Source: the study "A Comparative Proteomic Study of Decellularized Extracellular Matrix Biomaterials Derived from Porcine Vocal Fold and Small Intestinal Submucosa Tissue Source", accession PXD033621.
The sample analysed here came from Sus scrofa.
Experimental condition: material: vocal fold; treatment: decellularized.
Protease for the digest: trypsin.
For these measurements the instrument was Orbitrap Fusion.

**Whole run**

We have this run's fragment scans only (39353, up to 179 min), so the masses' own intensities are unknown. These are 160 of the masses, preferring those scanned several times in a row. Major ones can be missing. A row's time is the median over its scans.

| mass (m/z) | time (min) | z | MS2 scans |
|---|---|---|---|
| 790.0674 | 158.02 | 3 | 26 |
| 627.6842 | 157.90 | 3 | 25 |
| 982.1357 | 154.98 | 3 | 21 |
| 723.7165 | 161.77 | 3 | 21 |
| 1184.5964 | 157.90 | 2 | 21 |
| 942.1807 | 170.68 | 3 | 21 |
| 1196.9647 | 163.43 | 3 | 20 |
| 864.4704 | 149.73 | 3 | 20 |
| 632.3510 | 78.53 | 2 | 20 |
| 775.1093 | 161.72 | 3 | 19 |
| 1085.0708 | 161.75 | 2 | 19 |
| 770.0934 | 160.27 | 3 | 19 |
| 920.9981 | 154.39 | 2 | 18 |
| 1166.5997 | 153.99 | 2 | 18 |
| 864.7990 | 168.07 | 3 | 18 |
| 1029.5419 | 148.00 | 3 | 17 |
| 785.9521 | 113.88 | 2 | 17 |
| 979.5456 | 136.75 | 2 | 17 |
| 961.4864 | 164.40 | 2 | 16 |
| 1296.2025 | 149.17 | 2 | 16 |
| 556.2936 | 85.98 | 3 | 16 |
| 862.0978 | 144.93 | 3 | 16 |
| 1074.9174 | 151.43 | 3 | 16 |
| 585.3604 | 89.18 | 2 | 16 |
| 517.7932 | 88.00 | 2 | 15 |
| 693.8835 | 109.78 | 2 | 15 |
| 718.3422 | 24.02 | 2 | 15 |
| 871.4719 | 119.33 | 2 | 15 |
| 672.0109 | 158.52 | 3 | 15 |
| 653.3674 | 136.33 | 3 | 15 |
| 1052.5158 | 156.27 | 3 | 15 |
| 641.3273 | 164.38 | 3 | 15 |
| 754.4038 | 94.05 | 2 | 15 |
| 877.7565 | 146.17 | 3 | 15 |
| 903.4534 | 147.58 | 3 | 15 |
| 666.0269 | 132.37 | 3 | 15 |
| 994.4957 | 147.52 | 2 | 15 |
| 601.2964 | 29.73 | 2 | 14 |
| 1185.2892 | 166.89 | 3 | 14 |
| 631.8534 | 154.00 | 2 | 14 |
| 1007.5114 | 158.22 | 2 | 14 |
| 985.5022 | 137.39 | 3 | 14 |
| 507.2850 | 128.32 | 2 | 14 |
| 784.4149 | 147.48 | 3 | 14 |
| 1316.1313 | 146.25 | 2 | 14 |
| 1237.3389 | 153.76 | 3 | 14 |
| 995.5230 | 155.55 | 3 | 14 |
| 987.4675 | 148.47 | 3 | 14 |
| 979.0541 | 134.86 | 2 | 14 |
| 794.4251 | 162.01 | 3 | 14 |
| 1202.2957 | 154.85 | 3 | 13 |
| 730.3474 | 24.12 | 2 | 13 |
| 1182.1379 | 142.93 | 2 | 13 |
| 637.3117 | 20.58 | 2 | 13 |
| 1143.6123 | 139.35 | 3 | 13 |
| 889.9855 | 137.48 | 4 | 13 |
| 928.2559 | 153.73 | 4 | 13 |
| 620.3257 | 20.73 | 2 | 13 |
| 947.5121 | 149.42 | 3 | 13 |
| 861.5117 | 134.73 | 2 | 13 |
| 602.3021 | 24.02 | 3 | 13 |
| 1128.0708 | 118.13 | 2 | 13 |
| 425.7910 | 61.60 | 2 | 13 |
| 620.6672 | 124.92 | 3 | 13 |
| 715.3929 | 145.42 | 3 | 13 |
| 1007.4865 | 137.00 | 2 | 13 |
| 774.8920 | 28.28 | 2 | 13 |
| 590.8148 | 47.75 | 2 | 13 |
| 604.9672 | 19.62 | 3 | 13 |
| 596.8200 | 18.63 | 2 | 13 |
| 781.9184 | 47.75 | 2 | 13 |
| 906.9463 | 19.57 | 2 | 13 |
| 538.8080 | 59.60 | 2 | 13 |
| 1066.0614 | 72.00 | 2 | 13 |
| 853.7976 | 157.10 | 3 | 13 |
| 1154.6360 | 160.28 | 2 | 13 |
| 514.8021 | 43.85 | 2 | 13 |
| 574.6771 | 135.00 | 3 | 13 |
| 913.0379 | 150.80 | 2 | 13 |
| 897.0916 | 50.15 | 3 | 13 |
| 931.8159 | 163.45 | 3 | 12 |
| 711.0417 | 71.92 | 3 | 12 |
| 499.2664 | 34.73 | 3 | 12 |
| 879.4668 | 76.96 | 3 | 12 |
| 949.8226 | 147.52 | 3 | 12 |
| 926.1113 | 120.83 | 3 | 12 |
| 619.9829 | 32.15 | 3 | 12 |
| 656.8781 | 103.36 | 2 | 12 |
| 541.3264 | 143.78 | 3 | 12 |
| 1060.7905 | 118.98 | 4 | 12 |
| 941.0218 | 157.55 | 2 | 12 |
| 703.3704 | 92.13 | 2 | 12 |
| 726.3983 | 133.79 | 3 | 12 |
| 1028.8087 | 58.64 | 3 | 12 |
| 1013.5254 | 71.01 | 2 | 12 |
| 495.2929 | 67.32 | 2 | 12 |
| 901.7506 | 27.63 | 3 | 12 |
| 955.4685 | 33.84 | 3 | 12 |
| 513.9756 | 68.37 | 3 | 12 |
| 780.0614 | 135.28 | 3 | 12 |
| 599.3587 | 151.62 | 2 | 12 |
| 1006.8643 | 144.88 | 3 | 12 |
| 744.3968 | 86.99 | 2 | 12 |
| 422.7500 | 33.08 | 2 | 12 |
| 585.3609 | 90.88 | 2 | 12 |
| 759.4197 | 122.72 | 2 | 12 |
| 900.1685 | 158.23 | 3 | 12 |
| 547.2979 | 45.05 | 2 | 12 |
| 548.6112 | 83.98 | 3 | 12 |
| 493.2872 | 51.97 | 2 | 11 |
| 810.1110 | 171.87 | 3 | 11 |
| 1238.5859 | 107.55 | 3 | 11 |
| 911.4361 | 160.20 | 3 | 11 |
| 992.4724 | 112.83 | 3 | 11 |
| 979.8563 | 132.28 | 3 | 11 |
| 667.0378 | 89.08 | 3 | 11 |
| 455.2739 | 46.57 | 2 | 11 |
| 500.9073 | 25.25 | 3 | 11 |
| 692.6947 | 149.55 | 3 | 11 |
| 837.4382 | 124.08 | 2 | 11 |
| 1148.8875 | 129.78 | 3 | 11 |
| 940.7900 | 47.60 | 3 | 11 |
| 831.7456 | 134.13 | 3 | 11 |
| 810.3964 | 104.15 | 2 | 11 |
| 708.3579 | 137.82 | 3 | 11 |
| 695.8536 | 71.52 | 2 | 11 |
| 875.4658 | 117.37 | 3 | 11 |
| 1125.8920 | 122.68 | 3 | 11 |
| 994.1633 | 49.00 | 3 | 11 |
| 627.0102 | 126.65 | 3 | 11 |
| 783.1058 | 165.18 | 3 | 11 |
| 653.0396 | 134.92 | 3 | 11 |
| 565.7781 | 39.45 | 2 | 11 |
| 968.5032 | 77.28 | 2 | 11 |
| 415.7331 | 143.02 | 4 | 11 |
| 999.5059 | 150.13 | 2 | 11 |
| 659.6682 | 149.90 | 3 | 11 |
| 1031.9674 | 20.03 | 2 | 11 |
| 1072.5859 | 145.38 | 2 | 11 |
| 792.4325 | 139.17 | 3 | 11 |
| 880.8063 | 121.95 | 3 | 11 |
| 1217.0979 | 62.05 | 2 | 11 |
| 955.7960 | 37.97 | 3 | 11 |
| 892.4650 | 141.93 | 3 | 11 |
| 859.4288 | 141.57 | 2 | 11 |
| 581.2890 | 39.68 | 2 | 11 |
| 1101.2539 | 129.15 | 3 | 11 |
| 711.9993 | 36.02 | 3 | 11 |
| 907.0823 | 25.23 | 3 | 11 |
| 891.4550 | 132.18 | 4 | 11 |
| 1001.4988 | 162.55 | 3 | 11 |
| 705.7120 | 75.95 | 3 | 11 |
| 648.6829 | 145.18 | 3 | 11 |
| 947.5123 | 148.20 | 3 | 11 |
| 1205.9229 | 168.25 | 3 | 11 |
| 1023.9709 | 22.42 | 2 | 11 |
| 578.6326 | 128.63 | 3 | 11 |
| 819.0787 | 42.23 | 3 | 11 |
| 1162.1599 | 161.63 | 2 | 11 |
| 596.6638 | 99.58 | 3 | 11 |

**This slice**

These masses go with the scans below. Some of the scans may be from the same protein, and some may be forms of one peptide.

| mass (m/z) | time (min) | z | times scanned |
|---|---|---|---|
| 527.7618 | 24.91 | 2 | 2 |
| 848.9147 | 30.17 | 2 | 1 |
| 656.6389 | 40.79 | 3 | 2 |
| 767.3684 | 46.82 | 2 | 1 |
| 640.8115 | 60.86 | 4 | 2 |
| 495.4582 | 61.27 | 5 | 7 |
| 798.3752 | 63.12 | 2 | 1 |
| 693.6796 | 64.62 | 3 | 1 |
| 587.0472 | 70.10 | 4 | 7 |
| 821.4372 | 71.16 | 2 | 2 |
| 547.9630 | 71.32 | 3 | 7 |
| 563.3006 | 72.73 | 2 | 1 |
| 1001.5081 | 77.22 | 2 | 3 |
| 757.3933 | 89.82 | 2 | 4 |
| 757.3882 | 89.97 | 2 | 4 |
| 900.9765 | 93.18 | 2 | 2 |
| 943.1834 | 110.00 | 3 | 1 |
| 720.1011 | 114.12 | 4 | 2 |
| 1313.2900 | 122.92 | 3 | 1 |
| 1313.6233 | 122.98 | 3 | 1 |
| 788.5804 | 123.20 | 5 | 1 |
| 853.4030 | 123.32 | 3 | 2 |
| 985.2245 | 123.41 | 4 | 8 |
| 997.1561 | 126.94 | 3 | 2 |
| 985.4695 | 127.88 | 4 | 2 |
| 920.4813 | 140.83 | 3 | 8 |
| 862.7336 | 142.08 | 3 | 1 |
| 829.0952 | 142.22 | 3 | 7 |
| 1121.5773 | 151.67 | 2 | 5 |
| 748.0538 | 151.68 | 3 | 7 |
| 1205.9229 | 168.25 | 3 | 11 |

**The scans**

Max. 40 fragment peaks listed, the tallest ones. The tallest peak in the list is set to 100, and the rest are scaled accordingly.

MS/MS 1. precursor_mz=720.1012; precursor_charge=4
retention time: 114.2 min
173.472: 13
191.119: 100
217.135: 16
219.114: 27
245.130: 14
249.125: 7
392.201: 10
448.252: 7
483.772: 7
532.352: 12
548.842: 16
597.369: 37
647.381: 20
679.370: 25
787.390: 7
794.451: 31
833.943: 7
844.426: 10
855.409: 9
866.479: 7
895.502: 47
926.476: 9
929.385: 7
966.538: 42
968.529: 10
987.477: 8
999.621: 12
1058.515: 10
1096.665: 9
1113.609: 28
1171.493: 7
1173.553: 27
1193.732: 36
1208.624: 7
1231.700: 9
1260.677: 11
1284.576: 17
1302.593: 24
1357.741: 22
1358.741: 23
What it could be:
  AFEDAAEEFHPYIPFFATFDSKVAK (prob. 90%)
Peak assignments:
532.352	y5
647.381	y6
794.451	y7
895.502	y8
448.252	y8 2+
966.538	y9
483.772	y9 2+
1113.609	y10
1260.677	y11
1357.741	y12
679.370	y12 2+
219.114	b2
191.119	a2
217.135	PF-CO internal
245.130	PF internal
249.125	TF internal
392.201	PFF internal
1358.741	y12 iso1

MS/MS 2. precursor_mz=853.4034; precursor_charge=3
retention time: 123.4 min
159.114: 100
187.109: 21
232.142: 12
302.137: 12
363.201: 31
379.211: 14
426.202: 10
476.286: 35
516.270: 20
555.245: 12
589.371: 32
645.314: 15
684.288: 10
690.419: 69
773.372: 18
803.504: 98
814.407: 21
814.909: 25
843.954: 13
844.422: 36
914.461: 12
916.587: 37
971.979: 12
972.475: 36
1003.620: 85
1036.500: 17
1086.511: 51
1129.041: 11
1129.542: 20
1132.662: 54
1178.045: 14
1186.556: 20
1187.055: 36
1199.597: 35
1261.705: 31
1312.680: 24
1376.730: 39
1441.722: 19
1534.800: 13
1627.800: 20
What it could be:
  SVDGQEDSIWELLNQAQEHFGR (prob. 99%)
Peak assignments:
232.142	y2
379.211	y3
516.270	y4
645.314	y5
773.372	y6
972.475	y8
1086.511	y9
1199.597	y10
1312.680	y11
1441.722	y12
1627.800	y13
814.407	y13 2+
914.461	y15 2+
971.979	y16 2+
1036.500	y17 2+
1129.041	y19 2+
1186.556	y20 2+
187.109	b2
302.137	b3
1178.045	y20-NH3 2+
159.114	a2
814.909	y13 2+ iso1
1129.542	y19 2+ iso1
1187.055	y20 2+ iso1
Further peaks fit a co-eluting peptide: GLGTDEESILTLLTSR [z=2] - y3 363.201, y4 476.286, y5 589.371, y6 690.419, y7 803.504, y8 916.587, y9 1003.620, y10 1132.662, y11 1261.705, y12 1376.730, y14 1534.800

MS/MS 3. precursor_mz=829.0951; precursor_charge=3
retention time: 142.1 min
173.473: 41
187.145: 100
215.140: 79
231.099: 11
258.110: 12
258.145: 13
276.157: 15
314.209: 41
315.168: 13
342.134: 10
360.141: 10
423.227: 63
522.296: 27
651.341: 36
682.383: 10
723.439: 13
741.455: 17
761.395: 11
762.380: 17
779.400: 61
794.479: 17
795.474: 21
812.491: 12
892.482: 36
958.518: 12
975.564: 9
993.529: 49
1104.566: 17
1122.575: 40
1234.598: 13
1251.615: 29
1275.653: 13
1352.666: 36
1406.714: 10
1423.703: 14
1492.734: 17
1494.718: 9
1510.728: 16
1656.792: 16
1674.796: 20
What it could be:
  TLVLSNLAYSATEETLQEVFEK (prob. 99%)
Peak assignments:
276.157	y2
423.227	y3
522.296	y4
651.341	y5
779.400	y6
892.482	y7
993.529	y8
1122.575	y9
1251.615	y10
1352.666	y11
1423.703	y12
1510.728	y13
215.140	b2
314.209	b3
741.455	b7
812.491	b8
975.564	b9
258.145	y2-H2O
1104.566	y9-H2O
1234.598	y10-NH3
723.439	b7-H2O
794.479	b8-H2O
187.145	a2
231.099	TE internal
258.110	QE internal
315.168	LSN internal
342.134	TEE-H2O internal
360.141	TEE internal

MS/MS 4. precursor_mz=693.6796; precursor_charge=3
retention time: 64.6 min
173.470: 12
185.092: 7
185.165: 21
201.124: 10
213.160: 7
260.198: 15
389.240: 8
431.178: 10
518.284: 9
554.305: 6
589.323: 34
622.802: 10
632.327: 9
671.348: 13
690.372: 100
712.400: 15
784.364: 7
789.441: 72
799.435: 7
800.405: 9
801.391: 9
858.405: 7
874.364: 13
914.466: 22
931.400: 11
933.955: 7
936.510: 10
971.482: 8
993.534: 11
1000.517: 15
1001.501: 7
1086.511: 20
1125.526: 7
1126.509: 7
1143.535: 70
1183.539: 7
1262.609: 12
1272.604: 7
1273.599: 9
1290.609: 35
What it could be:
  IVDRIDSDGDGFVTAEELK (prob. 99%)
Peak assignments:
260.198	y2
389.240	y3
518.284	y4
589.323	y5
690.372	y6
789.441	y7
936.510	y8
993.534	y9
933.955	y17 2+
213.160	b2
712.400	b6
799.435	b7
914.466	b8
971.482	b9
1086.511	b10
1143.535	b11
1290.609	b12
1262.609	y12-H2O
1125.526	b11-H2O
1126.509	b11-NH3
1272.604	b12-H2O
185.165	a2
201.124	VT internal
431.178	IDSD internal
1273.599	b12-H2O iso1

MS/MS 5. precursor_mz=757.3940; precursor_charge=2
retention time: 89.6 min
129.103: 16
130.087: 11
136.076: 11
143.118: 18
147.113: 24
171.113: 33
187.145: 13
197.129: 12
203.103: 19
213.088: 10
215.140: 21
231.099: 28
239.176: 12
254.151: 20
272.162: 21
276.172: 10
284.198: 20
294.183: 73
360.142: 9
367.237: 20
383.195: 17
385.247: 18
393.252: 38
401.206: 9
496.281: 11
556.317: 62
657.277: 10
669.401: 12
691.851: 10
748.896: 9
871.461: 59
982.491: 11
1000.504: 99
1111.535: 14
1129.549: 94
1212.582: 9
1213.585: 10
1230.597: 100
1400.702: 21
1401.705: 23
What it could be:
  LGLTEEDSIYVFK (prob. 99%)
Peak assignments:
147.113	y1
294.183	y2
393.252	y3
556.317	y4
669.401	y5
871.461	y7
1000.504	y8
1129.549	y9
1230.597	y10
1400.702	y12
171.113	b2
284.198	b3
385.247	b4
129.103	y1-H2O
130.087	y1-NH3
276.172	y2-H2O
982.491	y8-H2O
1111.535	y9-H2O
1212.582	y10-H2O
691.851	y12-H2O 2+
367.237	b4-H2O
496.281	b5-H2O
143.118	a2
187.145	LT-CO internal
197.129	LT-H2O internal
203.103	TE-CO internal
213.088	TE-H2O internal
215.140	LT internal
231.099	TE internal
254.151	GLT-H2O internal
272.162	GLT internal
360.142	TEE internal
401.206	GLTE internal
136.076	imm Y
1213.585	y10-H2O iso1
1401.705	y12 iso1

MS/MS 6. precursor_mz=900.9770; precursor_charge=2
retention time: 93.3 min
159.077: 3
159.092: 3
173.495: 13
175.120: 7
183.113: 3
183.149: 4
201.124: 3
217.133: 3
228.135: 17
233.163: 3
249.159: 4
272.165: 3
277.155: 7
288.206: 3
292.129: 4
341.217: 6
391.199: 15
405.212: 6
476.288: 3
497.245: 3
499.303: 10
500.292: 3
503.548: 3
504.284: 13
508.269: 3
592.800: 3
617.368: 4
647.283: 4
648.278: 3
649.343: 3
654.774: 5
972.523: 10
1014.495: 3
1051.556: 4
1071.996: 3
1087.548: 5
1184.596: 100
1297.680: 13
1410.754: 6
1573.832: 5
What it could be:
  VQYLLPDGSTLDVGPAR (prob. 99%)
Peak assignments:
175.120	y1
499.303	y5
972.523	y10
1087.548	y11
1184.596	y12
592.800	y12 2+
1297.680	y13
649.343	y13 2+
1410.754	y14
1573.832	y15
228.135	b2
391.199	b3
504.284	b4
617.368	b5
476.288	a4
249.159	YL-CO internal
277.155	YL internal
292.129	QY internal
405.212	QYL internal

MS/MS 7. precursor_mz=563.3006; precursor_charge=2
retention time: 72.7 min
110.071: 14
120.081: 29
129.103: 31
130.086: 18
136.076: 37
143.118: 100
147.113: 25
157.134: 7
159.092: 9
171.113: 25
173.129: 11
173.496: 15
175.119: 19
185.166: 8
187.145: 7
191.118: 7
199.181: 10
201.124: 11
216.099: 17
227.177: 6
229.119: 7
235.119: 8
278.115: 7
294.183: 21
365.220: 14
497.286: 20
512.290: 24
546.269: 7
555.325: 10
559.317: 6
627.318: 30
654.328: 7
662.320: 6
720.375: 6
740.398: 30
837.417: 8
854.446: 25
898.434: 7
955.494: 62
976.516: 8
What it could be:
  AVTNLDFAFK (prob. 99%)
Peak assignments:
147.113	y1
294.183	y2
365.220	y3
512.290	y4
627.318	y5
740.398	y6
854.446	y7
955.494	y8
171.113	b2
129.103	y1-H2O
130.086	y1-NH3
837.417	y7-NH3
143.118	a2
173.129	VT-CO internal
201.124	VT internal
216.099	TN internal
229.119	LD internal
120.081	imm F

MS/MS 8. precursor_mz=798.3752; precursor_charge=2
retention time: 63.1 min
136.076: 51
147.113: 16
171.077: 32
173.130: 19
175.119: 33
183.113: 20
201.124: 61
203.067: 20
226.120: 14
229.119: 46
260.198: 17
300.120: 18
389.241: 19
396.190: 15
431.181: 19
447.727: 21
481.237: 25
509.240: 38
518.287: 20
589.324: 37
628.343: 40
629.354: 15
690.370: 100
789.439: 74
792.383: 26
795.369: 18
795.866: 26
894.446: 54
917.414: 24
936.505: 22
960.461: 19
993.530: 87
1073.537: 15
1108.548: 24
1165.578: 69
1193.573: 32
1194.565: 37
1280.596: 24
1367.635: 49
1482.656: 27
Relative to scan 4, this peptide measures about 483.28 Da lighter. The peaks in common include that scan's y2, y3, y4, y5, y6, y7, y8 and y9. Moved by the same mass: scan 4's b6 to 229.119 (b2 here), b8 to 431.181 (b4 here).
What it could be:
  IDSDGDGFVTAEELK (prob. 99%)
Peak assignments:
147.113	y1
260.198	y2
389.241	y3
518.287	y4
589.324	y5
690.370	y6
789.439	y7
936.505	y8
993.530	y9
1108.548	y10
1165.578	y11
1280.596	y12
1367.635	y13
1482.656	y14
229.119	b2
431.181	b4
201.124	a2
203.067	DS internal

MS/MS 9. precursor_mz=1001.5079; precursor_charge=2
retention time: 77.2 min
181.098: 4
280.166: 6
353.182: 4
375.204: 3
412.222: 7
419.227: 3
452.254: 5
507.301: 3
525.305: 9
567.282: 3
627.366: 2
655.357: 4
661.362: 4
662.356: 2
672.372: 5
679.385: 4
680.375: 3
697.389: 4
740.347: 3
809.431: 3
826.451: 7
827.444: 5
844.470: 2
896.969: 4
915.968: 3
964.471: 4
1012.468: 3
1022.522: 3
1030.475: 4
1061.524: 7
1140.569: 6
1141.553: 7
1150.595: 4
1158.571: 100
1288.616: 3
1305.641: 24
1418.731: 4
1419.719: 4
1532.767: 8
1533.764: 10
What it could be:
  ATPTVNLFPPSSEELGTNK (prob. 90%)
Peak assignments:
419.227	y4
661.362	y6
964.471	y9
1061.524	y10
1158.571	y11
1305.641	y12
1418.731	y13
1532.767	y14
697.389	b7
844.470	b8
1140.569	y11-H2O
1141.553	y11-NH3
1288.616	y12-NH3
353.182	b4-H2O
452.254	b5-H2O
567.282	b6-NH3
679.385	b7-H2O
680.375	b7-NH3
826.451	b8-H2O
827.444	b8-NH3
375.204	NLF internal
412.222	PTVN internal
525.305	PTVNL internal
1533.764	y14 iso1

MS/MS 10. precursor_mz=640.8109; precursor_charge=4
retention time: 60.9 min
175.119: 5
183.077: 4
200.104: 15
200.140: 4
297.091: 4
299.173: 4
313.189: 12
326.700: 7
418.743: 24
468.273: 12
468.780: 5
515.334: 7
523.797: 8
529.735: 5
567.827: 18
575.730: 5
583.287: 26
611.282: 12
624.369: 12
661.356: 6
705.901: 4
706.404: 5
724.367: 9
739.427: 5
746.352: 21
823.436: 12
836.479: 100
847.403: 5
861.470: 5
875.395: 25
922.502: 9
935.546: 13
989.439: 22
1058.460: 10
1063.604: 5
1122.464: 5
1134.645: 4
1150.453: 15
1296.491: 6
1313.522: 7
What it could be:
  RPVDDYENC[Carboxymethyl]YLAQVPSHAVVAR (prob. 99%)
Peak assignments:
175.119	y1
515.334	y5
326.700	y6 2+
739.427	y7
836.479	y8
418.743	y8 2+
935.546	y9
468.273	y9 2+
1063.604	y10
1134.645	y11
567.827	y11 2+
624.369	y12 2+
705.901	y13 2+
583.287	b5
746.352	b6
875.395	b7
989.439	b8
1150.453	b9
575.730	b9 2+
1313.522	b10
523.797	y10-NH3 2+
1296.491	b10-NH3
847.403	a7
1122.464	a9
200.104	AQ internal
299.173	AQV internal
313.189	LAQ internal
706.404	y13 2+ iso1

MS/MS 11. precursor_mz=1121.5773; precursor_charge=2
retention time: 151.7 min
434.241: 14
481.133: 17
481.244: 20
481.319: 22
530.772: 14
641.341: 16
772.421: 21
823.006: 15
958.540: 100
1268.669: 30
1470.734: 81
What it could be:
  ATLVC[Carboxymethyl]LISDFYPGAVTVTWK (prob. 60%)
Peak assignments:
434.241	y3
958.540	y9
1268.669	y11
1470.734	y13
772.421	b7
641.341	b6-H2O

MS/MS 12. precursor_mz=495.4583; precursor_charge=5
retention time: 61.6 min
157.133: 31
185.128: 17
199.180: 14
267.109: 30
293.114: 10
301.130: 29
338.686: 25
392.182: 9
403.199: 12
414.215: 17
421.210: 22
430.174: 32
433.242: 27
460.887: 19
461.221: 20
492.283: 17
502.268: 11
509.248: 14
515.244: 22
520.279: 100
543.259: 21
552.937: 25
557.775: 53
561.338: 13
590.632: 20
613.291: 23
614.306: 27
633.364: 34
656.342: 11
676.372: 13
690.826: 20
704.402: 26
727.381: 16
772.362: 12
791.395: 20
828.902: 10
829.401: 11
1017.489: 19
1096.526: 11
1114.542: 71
What it could be:
  KYEVLALLYHEPPEDDKASQK (prob. 99%)
Peak assignments:
433.242	y4
561.338	y5
676.372	y6
338.686	y6 2+
791.395	y7
1017.489	y9
509.248	y9 2+
1114.542	y10
557.775	y10 2+
690.826	y12 2+
460.887	y12 3+
772.362	y13 2+
515.244	y13 3+
828.902	y14 2+
552.937	y14 3+
590.632	y15 3+
614.306	y16 3+
421.210	b3
520.279	b4
633.364	b5
704.402	b6
1096.526	y10-H2O
613.291	y11-H2O 2+
403.199	b3-H2O
502.268	b4-H2O
492.283	a4
157.133	LA-CO internal
185.128	LA internal
267.109	HE internal
293.114	YE internal
301.130	YH internal
392.182	YEV internal
414.215	LYH internal
430.174	YHE internal
543.259	LYHE internal
461.221	y12 3+ iso1
829.401	y14 2+ iso1

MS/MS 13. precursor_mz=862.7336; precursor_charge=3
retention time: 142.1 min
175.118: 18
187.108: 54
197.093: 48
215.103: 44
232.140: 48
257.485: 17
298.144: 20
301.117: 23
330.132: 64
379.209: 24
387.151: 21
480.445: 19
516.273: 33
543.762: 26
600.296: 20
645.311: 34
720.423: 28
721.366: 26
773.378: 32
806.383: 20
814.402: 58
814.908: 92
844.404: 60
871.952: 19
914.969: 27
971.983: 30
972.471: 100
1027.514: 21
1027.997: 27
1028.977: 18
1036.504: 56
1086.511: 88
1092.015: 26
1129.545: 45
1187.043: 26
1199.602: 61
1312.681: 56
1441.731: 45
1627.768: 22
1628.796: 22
Compared with scan 2, the neutral mass is about 27.99 Da heavier. Shared peaks include that scan's y9, y10, y11, y12, y13, y13 2+, y16 2+ and y17 2+. Shifted by that mass: scan 2's b2 to 215.103, b3 to 330.132.
What it could be:
  [Formyl]-SVDGQEDSIWELLNQAQEHFGR (prob. 90%)
Peak assignments:
175.118	y1
232.140	y2
379.209	y3
516.273	y4
645.311	y5
773.378	y6
844.404	y7
972.471	y8
1086.511	y9
543.762	y9 2+
1199.602	y10
600.296	y10 2+
1312.681	y11
1441.731	y12
721.366	y12 2+
1627.768	y13
814.402	y13 2+
971.983	y16 2+
1036.504	y17 2+
215.103	b2
330.132	b3
387.151	b4
1027.997	y17-NH3 2+
1092.015	y18-NH3 2+
197.093	b2-H2O
187.108	a2
301.117	DGQ internal
814.908	y13 2+ iso1

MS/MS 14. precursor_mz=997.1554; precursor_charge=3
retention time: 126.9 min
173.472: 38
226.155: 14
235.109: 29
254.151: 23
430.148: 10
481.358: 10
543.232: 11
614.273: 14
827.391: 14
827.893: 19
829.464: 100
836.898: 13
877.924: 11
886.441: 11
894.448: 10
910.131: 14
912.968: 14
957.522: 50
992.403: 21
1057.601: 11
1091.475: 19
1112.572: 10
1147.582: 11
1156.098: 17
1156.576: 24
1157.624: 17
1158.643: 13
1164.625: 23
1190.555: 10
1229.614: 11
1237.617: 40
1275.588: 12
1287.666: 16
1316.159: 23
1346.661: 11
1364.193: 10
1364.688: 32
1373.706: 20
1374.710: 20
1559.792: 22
What it could be:
  DFPGVYSTINAHQWSETVQPIMEALR (prob. 90%)
Peak assignments:
829.464	y7
957.522	y8
1157.624	y10
1373.706	y12
1559.792	y13
912.968	y15 2+
1112.572	y19 2+
1156.098	y20 2+
1237.617	y21 2+
1364.193	y24 2+
1147.582	y20-NH3 2+
235.109	a2
254.151	PGV internal
1364.688	y24 2+ iso1
1374.710	y12 iso1

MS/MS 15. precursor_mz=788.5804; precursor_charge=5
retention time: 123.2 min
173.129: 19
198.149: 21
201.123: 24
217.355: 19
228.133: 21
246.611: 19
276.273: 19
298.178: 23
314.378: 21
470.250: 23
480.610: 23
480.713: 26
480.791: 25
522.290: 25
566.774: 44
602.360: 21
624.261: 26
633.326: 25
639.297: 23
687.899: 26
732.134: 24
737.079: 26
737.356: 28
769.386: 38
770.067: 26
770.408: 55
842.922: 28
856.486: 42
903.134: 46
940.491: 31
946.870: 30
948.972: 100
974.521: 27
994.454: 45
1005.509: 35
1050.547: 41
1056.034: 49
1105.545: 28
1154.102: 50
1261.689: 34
What it could be:
  LNEIDFYEAFMEEPVTIPDKPNSEEEIVHFVEK selected as M+1 (prob. 60%)
Peak assignments:
522.290	y4
842.922	y14 2+
948.972	y16 2+
1005.509	y17 2+
1056.034	y18 2+
1154.102	y20 2+
228.133	b2
298.178	PVT internal

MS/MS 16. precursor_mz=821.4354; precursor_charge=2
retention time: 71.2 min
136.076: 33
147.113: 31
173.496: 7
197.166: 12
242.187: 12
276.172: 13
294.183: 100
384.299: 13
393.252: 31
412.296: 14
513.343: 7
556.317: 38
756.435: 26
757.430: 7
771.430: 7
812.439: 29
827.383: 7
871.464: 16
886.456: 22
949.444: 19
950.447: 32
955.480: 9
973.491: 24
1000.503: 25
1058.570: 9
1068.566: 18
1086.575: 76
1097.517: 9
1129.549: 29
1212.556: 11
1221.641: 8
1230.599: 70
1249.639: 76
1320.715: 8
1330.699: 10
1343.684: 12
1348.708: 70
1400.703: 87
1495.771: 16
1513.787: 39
Compared with scan 5, this peptide measures about 128.08 Da heavier. The peaks in common include that scan's y2, y3, y4, y7, y8, y9, y10 and y12. Moved by the same mass: that scan's b4 to 513.343 (b5 here).
What it could be:
  KLGLTEEDSIYVFK (prob. 90%)
Peak assignments:
147.113	y1
294.183	y2
393.252	y3
556.317	y4
756.435	y6
871.464	y7
1000.503	y8
1129.549	y9
1230.599	y10
1343.684	y11
1400.703	y12
1513.787	y13
242.187	b2
412.296	b4
513.343	b5
771.430	b7
886.456	b8
973.491	b9
1086.575	b10
1249.639	b11
1348.708	b12
1495.771	b13
276.172	y2-H2O
955.480	b9-H2O
1068.566	b10-H2O
1330.699	b12-H2O
384.299	a4
1221.641	a11
1320.715	a12
812.439	parent-H2O 2+
136.076	imm Y

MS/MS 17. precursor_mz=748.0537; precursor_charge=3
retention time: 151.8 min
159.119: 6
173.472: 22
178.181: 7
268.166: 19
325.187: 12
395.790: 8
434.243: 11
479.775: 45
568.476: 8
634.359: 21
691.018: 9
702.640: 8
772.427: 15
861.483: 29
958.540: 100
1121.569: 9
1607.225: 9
What it could be:
  ATLVC[Carboxymethyl]LISDFYPGAVTVTWK (prob. 90%)
Peak assignments:
434.243	y3
634.359	y5
861.483	y8
958.540	y9
479.775	y9 2+
772.427	b7
1121.569	b10
268.166	b3-H2O
325.187	PGAV internal

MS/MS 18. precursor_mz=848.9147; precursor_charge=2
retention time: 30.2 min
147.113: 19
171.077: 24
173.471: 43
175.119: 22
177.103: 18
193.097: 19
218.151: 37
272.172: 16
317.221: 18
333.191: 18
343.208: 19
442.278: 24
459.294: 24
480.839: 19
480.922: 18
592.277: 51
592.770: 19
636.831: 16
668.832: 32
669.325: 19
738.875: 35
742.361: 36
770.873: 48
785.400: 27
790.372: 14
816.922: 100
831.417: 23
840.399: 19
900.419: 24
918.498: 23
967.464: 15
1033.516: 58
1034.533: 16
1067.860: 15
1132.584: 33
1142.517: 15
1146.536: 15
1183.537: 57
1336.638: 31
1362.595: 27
What it could be:
  GVGFGM[Oxidation]VDSEKDAAVAK (prob. 99%)
Peak assignments:
147.113	y1
218.151	y2
317.221	y3
459.294	y5
918.498	y9
1033.516	y10
1132.584	y11
1336.638	y13
668.832	y13 2+
742.361	y14 2+
770.873	y15 2+
636.831	y13-CH4SO 2+
738.875	y15-CH4SO 2+
1362.595	b14-H2O
816.922	parent-CH4SO 2+
840.399	parent-NH3 2+

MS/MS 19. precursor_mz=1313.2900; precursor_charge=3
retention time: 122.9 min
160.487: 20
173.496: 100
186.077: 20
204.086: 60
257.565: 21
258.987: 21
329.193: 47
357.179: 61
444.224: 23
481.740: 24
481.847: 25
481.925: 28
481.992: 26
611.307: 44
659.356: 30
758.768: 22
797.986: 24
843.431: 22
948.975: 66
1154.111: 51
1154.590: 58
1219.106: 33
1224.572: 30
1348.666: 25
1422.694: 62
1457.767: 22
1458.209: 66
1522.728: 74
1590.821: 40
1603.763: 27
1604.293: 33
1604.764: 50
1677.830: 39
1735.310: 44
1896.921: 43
What it could be:
  LNEIDFYEAFMEEPVTIPDKPNSEEEIVHFVEK (prob. 60%)
Peak assignments:
659.356	y5
1896.921	y16
948.975	y16 2+
1154.111	y20 2+
1348.666	y23 2+
1603.763	y27 2+
357.179	b3
1224.572	b10-H2O

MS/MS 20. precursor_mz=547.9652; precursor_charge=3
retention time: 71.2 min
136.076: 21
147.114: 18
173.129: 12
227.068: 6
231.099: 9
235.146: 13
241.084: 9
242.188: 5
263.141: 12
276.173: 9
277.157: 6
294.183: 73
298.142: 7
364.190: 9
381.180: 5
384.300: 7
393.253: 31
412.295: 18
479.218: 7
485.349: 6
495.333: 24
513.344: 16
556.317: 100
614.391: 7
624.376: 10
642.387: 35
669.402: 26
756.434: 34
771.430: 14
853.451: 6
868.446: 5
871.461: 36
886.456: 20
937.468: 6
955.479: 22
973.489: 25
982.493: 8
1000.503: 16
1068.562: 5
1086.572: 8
Same neutral mass as scan 16, in a different charge state and at about the same time. The peaks in common include scan 16's b10, y1, y2, y3, y4, y6, y7 and y8.
What it could be:
  KLGLTEEDSIYVFK (prob. 99%)
Peak assignments:
147.114	y1
294.183	y2
393.253	y3
556.317	y4
669.402	y5
756.434	y6
871.461	y7
1000.503	y8
242.188	b2
412.295	b4
513.344	b5
642.387	b6
771.430	b7
886.456	b8
973.489	b9
1086.572	b10
276.173	y2-H2O
277.157	y2-NH3
853.451	y7-H2O
982.493	y8-H2O
495.333	b5-H2O
624.376	b6-H2O
868.446	b8-H2O
955.479	b9-H2O
1068.562	b10-H2O
384.300	a4
485.349	a5
614.391	a6
231.099	TE internal
235.146	YV-CO internal
263.141	YV internal
364.190	SIY internal
479.218	DSIY internal
136.076	imm Y

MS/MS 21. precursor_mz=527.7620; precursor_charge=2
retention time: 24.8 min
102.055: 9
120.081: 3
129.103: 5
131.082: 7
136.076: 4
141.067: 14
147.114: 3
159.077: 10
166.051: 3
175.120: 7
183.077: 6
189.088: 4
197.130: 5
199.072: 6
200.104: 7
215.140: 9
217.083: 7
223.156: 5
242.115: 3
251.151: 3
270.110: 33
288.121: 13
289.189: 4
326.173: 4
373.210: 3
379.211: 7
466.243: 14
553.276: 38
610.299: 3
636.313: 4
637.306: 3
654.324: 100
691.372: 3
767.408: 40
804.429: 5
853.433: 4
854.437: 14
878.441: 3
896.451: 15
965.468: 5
What it could be:
  ASEITSSGFR (prob. 99%)
Peak assignments:
175.120	y1
379.211	y3
466.243	y4
553.276	y5
654.324	y6
767.408	y7
896.451	y8
159.077	b2
288.121	b3
636.313	y6-H2O
878.441	y8-H2O
965.468	y9-H2O
141.067	b2-H2O
270.110	b3-H2O
131.082	a2
189.088	TS internal
197.130	IT-H2O internal
199.072	SE-H2O internal
215.140	IT internal
217.083	SE internal
102.055	imm E
120.081	imm F

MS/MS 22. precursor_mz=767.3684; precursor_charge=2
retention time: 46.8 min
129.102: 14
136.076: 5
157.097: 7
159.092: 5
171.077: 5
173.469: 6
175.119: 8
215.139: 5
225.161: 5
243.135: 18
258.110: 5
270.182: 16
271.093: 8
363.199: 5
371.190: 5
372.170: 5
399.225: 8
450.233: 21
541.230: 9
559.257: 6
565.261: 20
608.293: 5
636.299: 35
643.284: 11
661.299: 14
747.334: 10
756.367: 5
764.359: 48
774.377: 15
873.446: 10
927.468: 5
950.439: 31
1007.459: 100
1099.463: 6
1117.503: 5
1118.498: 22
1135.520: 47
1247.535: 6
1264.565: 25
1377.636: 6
What it could be:
  GVLEQGWQADSSTR (prob. 99%)
Peak assignments:
175.119	y1
363.199	y3
450.233	y4
565.261	y5
636.299	y6
764.359	y7
950.439	y8
1007.459	y9
1135.520	y10
1264.565	y11
1377.636	y12
157.097	b2
270.182	b3
399.225	b4
747.334	y7-NH3
1117.503	y10-H2O
1118.498	y10-NH3
559.257	y10-H2O 2+
1247.535	y11-NH3
129.102	a2
215.139	LE-CO internal
243.135	LE internal
258.110	EQ internal
372.170	QGW internal
159.092	imm W

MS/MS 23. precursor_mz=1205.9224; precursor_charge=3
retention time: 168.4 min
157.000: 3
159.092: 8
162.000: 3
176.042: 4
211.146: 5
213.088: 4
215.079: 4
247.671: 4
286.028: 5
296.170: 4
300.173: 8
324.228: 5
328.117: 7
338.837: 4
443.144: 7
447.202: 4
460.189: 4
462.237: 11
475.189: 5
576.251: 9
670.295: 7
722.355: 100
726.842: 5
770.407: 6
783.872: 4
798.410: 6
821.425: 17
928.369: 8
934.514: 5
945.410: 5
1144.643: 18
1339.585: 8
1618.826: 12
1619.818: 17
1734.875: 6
What it could be:
  SVAQDNTDNPDLSIIWIDPDDFPLLVPYWEK (prob. 60%)
Peak assignments:
462.237	y3
722.355	y5
821.425	y6
934.514	y7
1144.643	y9
1618.826	y13
928.369	b9-NH3
1339.585	b13-H2O
211.146	PL internal
213.088	PD internal
300.173	IW internal
324.228	PLL internal
328.117	DPD internal
443.144	DPDD internal
447.202	PYW internal
475.189	PDDF internal
576.251	PYWE internal
159.092	imm W
1619.818	y13 iso1

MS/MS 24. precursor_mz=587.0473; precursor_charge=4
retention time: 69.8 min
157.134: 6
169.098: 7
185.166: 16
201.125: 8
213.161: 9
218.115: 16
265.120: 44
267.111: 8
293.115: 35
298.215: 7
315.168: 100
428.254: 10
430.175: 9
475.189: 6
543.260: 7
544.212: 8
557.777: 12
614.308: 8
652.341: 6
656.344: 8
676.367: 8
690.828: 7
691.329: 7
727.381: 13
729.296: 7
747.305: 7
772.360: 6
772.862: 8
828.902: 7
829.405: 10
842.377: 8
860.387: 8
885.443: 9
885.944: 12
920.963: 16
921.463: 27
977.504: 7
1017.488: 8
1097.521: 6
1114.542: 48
Compared with scan 12, the neutral mass is about 128.10 Da lighter. Recurring here: scan 12's y6, y9, y10, y10 2+, y12 2+, y13 2+, y14 2+ and y16 3+. Shifted by that mass: scan 12's b3 to 293.115 (b2 here).
What it could be:
  YEVLALLYHEPPEDDKASQK (prob. 99%)
Peak assignments:
676.367	y6
1017.488	y9
1114.542	y10
557.777	y10 2+
690.828	y12 2+
772.360	y13 2+
828.902	y14 2+
885.443	y15 2+
920.963	y16 2+
614.308	y16 3+
977.504	y17 2+
293.115	b2
1097.521	y10-NH3
265.120	a2
298.215	LAL internal
315.168	DKA internal
430.175	YHE internal
543.260	LYHE internal
691.329	y12 2+ iso1
772.862	y13 2+ iso1
829.405	y14 2+ iso1
885.944	y15 2+ iso1
921.463	y16 2+ iso1

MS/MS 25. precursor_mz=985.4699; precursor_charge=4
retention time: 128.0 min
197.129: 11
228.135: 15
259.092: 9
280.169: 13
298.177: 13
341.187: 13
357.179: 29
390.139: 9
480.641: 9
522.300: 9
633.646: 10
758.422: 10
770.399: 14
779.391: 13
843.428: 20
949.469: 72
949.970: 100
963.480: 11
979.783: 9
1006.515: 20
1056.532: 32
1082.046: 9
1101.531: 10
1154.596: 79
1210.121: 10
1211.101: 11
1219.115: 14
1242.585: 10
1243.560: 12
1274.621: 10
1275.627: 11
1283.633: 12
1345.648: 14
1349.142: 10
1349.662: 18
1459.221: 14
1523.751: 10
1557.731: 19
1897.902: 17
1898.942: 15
What it could be:
  LNEIDFYEAFMEEPVTIPDKPN[Deamidated]SEEEIVHFVEK (prob. 85%)
Peak assignments:
522.300	y4
758.422	y6
1345.648	y11
1557.731	y13
843.428	y14 2+
1897.902	y16
949.469	y16 2+
1056.532	y18 2+
1154.596	y20 2+
1219.115	y21 2+
1283.633	y22 2+
1349.142	y23 2+
228.135	b2
357.179	b3
1242.585	b10
1210.121	y21-H2O 2+
1274.621	y22-H2O 2+
197.129	PV internal
259.092	EE internal
280.169	PVT-H2O internal
298.177	PVT internal
949.970	y16 2+ iso1

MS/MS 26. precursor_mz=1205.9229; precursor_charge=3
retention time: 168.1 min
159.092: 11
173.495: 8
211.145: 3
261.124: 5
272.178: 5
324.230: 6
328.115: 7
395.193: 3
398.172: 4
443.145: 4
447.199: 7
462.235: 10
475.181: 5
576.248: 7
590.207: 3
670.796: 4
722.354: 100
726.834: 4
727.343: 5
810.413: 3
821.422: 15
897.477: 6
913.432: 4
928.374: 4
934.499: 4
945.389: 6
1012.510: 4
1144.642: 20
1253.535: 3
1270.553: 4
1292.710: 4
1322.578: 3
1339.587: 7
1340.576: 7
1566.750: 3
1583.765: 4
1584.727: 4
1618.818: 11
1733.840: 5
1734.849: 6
What it could be:
  SVAQDNTDNPDLSIIWIDPDDFPLLVPYWEK (prob. 90%)
Peak assignments:
462.235	y3
722.354	y5
821.422	y6
934.499	y7
1144.642	y9
1618.818	y13
1733.840	y14
945.389	b9
1270.553	b12
1583.765	b15
928.374	b9-NH3
1253.535	b12-NH3
1339.587	b13-H2O
1340.576	b13-NH3
1566.750	b15-NH3
211.145	PL internal
261.124	PY internal
324.230	PLL internal
328.115	DPD internal
475.181	PDDF internal
576.248	PYWE internal
159.092	imm W
1734.849	y14 iso1

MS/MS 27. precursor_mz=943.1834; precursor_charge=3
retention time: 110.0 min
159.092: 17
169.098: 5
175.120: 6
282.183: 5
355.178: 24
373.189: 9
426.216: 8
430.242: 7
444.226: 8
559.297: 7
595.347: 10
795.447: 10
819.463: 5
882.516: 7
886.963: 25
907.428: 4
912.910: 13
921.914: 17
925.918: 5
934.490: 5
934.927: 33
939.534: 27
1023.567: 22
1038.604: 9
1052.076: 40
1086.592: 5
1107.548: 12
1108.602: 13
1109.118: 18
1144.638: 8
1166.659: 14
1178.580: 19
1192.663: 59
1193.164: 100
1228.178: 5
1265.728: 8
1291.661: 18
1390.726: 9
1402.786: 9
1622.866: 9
What it could be:
  VSWAPALGPAAALGYHVQVGPLLGGAAQR (prob. 99%)
Peak assignments:
175.120	y1
559.297	y6
882.516	y9
939.534	y10
1038.604	y11
1166.659	y12
1265.728	y13
1402.786	y14
1622.866	y16
1023.567	y21 2+
1052.076	y22 2+
1108.602	y23 2+
1192.663	y25 2+
1228.178	y26 2+
373.189	b3
444.226	b4
169.098	b2-H2O
355.178	b3-H2O
426.216	b4-H2O
886.963	b18-NH3 2+
282.183	PAL internal
159.092	imm W
1193.164	y25 2+ iso1

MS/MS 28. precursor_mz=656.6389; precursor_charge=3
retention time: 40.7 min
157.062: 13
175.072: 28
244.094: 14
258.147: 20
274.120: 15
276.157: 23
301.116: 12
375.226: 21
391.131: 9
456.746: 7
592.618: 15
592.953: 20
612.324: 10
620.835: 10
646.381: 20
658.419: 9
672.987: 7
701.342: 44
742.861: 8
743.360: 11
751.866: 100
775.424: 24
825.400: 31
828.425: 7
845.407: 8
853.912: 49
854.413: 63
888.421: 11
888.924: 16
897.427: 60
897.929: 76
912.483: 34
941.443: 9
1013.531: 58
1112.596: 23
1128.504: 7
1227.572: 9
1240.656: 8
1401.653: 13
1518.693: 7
What it could be:
  SSSGFTC[Carboxymethyl]QVTHEGTIVEK (prob. 99%)
Peak assignments:
276.157	y2
375.226	y3
646.381	y6
775.424	y7
912.483	y8
456.746	y8 2+
1013.531	y9
1112.596	y10
1240.656	y11
620.835	y11 2+
701.342	y12 2+
751.866	y13 2+
825.400	y14 2+
853.912	y15 2+
897.427	y16 2+
175.072	b2
258.147	y2-H2O
612.324	y11-NH3 2+
742.861	y13-H2O 2+
743.360	y13-NH3 2+
888.421	y16-H2O 2+
157.062	b2-H2O
244.094	b3-H2O
301.116	b4-H2O
391.131	TC[Carboxymethyl]Q internal
854.413	y15 2+ iso1
888.924	y16-H2O 2+ iso1
897.929	y16 2+ iso1

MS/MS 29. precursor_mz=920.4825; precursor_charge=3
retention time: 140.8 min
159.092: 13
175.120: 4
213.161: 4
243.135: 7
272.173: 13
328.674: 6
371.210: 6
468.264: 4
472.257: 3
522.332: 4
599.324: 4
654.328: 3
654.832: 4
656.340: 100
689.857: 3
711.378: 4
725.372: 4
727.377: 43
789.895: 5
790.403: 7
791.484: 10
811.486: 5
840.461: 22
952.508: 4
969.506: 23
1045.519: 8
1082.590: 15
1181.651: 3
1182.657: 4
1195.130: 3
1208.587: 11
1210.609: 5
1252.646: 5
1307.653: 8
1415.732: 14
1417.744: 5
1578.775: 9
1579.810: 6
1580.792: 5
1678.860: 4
What it could be:
  LAWPPLLTTDSGYYVLELAPSAEPR (prob. 99%)
Peak assignments:
175.120	y1
272.173	y2
472.257	y4
656.340	y6
328.674	y6 2+
727.377	y7
840.461	y8
969.506	y9
1082.590	y10
1181.651	y11
1195.130	y22 2+
371.210	b3
468.264	b4
791.484	b7
1415.732	b13
1578.775	b14
213.161	VL internal
243.135	LE internal
522.332	PPLLT internal
159.092	imm W
1182.657	y11 iso1

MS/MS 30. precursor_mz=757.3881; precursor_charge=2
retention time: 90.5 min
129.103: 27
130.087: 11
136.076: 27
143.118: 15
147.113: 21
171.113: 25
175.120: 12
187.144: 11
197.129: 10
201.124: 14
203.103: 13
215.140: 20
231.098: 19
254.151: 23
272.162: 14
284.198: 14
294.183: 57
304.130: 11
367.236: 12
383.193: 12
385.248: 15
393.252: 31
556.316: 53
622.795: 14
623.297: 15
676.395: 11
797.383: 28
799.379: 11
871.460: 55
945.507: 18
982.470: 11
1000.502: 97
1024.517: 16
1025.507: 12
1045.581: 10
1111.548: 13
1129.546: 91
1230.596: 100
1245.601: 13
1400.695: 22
The same precursor as scan 5. Shared peaks include scan 5's y2, y3, y4, y7, y8, y9, y10 and y12.
What it could be:
  LGLTEEDSIYVFK (prob. 90%)
Peak assignments:
147.113	y1
294.183	y2
393.252	y3
556.316	y4
871.460	y7
1000.502	y8
1129.546	y9
1230.596	y10
1400.695	y12
171.113	b2
284.198	b3
385.248	b4
129.103	y1-H2O
130.087	y1-NH3
367.236	b4-H2O
143.118	a2
187.144	LT-CO internal
197.129	LT-H2O internal
201.124	SI internal
203.103	TE-CO internal
215.140	LT internal
231.098	TE internal
254.151	GLT-H2O internal
272.162	GLT internal
136.076	imm Y

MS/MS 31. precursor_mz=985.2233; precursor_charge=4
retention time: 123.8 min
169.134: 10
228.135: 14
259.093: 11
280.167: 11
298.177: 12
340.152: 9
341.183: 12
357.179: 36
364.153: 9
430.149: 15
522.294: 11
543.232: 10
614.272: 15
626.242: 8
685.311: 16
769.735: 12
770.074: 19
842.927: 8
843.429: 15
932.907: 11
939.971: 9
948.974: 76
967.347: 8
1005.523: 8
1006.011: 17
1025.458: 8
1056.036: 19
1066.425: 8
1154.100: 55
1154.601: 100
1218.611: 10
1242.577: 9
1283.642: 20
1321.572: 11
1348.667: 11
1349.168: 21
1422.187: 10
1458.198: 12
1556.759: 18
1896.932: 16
Compared with scan 25, the neutral mass is about 0.99 Da lighter. Recurring here: that scan's b2, b3, b10 and y4. Shifted by that mass, divided by the ion's charge: scan 25's y13 to 1556.759, y14 2+ to 842.927, y16 to 1896.932, y16 2+ to 948.974, y18 2+ to 1056.036.
What it could be:
  LNEIDFYEAFMEEPVTIPDKPNSEEEIVHFVEK (prob. 90%)
Peak assignments:
522.294	y4
1556.759	y13
842.927	y14 2+
1896.932	y16
948.974	y16 2+
1005.523	y17 2+
1056.036	y18 2+
1154.100	y20 2+
769.735	y20 3+
1218.611	y21 2+
1348.667	y23 2+
1422.187	y24 2+
228.135	b2
357.179	b3
1242.577	b10
939.971	y16-H2O 2+
340.152	b3-NH3
259.093	EE internal
280.167	PVT-H2O internal
298.177	PVT internal
341.183	PDK internal
364.153	YEA internal
770.074	y20 3+ iso1
843.429	y14 2+ iso1
1154.601	y20 2+ iso1
1349.168	y23 2+ iso1

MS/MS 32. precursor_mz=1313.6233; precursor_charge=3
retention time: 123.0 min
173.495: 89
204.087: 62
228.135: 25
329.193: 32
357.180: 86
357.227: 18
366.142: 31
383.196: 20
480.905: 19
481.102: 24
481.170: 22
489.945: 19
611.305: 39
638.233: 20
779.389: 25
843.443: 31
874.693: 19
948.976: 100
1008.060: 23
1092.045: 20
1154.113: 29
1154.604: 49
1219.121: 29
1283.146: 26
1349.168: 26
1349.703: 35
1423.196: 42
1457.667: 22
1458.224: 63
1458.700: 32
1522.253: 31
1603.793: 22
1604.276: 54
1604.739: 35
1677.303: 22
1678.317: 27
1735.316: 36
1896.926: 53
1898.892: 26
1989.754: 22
What it could be: no peptide assigned

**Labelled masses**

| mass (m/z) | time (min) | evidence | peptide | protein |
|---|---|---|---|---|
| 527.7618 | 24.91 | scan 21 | ASEITSSGFR | von Willebrand factor A domain-containing protein 1 (A0A8D1SI14) |
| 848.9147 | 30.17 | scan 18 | GVGFGM[Oxidation]VDSEKDAAVAK | CASQ1 |
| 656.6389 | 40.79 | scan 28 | SSSGFTC[Carboxymethyl]QVTHEGTIVEK | Ig lambda chain C region (P01846) |
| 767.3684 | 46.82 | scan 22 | GVLEQGWQADSSTR | COP9 signalosome complex subunit 8 (A0A8D1RF58) |
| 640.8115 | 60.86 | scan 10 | RPVDDYENC[Carboxymethyl]YLAQVPSHAVVAR | TF (or a close relative) |
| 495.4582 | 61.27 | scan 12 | KYEVLALLYHEPPEDDKASQK | CASQ1 |
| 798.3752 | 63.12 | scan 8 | IDSDGDGFVTAEELK | RCN1 |
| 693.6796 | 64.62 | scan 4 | IVDRIDSDGDGFVTAEELK | RCN1 |
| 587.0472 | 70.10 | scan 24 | YEVLALLYHEPPEDDKASQK | CASQ1 |
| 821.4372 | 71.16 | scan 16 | KLGLTEEDSIYVFK | CASQ1 |
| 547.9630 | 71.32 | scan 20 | KLGLTEEDSIYVFK | CASQ1 |
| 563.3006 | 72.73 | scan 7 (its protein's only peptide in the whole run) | AVTNLDFAFK | Beta-hexosaminidase (A0A4X1TFS8) (rests on one peptide) |
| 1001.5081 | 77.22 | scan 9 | ATPTVNLFPPSSEELGTNK | a variant or close relative of Ig lambda chain C region (P01846) |
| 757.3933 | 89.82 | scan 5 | LGLTEEDSIYVFK | CASQ1 |
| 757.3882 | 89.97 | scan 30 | LGLTEEDSIYVFK | CASQ1 |
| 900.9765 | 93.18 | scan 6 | VQYLLPDGSTLDVGPAR | a variant or close relative of ACTR1A |
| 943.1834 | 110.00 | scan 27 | VSWAPALGPAAALGYHVQVGPLLGGAAQR | von Willebrand factor A domain-containing protein 1 (A0A8D1SI14) |
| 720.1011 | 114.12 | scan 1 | AFEDAAEEFHPYIPFFATFDSKVAK | CASQ1 |
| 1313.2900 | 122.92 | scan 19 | LNEIDFYEAFMEEPVTIPDKPNSEEEIVHFVEK (uncertain) | CASQ1, if the peptide is right |
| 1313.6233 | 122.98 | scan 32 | not assigned | - |
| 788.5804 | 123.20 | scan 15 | LNEIDFYEAFMEEPVTIPDKPNSEEEIVHFVEK selected as M+1 (uncertain) | CASQ1, if the peptide is right |
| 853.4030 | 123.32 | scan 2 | SVDGQEDSIWELLNQAQEHFGR | TF |
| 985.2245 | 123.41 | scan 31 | LNEIDFYEAFMEEPVTIPDKPNSEEEIVHFVEK | CASQ1 |
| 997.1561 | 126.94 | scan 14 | DFPGVYSTINAHQWSETVQPIMEALR | COP9 signalosome complex subunit 8 (A0A8D1RF58) |
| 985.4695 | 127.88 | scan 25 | LNEIDFYEAFMEEPVTIPDKPN[Deamidated]SEEEIVHFVEK | CASQ1 |
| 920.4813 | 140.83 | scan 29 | LAWPPLLTTDSGYYVLELAPSAEPR | von Willebrand factor A domain-containing protein 1 (A0A8D1SI14) |
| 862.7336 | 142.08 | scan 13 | [Formyl]-SVDGQEDSIWELLNQAQEHFGR | TF |
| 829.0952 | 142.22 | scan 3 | TLVLSNLAYSATEETLQEVFEK | Nucleolin (A0A480E602) |
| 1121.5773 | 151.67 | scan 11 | ATLVC[Carboxymethyl]LISDFYPGAVTVTWK (uncertain) | Ig lambda chain C region (P01846), if the peptide is right |
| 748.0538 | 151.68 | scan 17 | ATLVC[Carboxymethyl]LISDFYPGAVTVTWK | Ig lambda chain C region (P01846) |
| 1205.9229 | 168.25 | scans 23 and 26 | SVAQDNTDNPDLSIIWIDPDDFPLLVPYWEK | CASQ1 |

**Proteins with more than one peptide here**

- Scans 1, 5, 12, 16, 18, 20, 24, 25, 26, 30 and 31: 8 peptides of Calsequestrin (CASQ1, A0A8D0QQ55). These scans cover residues 63-83, 103-133, 196-220, 226-258 and 305-335 of its 463 residues. Scans 15, 19 and 23 may belong here too.
- Scans 2, 10 and 13: 2 peptides of Serotransferrin (TF, P09571). These scans cover residues 237-280 of its 696 residues. 1 of the peptides could also come from a close relative.
- Scans 4 and 8: 2 peptides of Reticulocalbin-1 (RCN1, A0A4X1SU18). These scans cover residues 162-180 of its 406 residues.
- Scans 9, 17 and 28: 3 peptides of Ig lambda chain C region (P01846) or of its close relatives. Scan 11 may belong here too.
- Scans 14 and 22: 2 peptides of COP9 signalosome complex subunit 8 (A0A8D1RF58). These scans cover residues 96-121 and 158-171 of its 220 residues.
- Scans 21, 27 and 29: 3 peptides of von Willebrand factor A domain-containing protein 1 (A0A8D1SI14). These scans cover residues 257-291 and 360-388 of its 452 residues.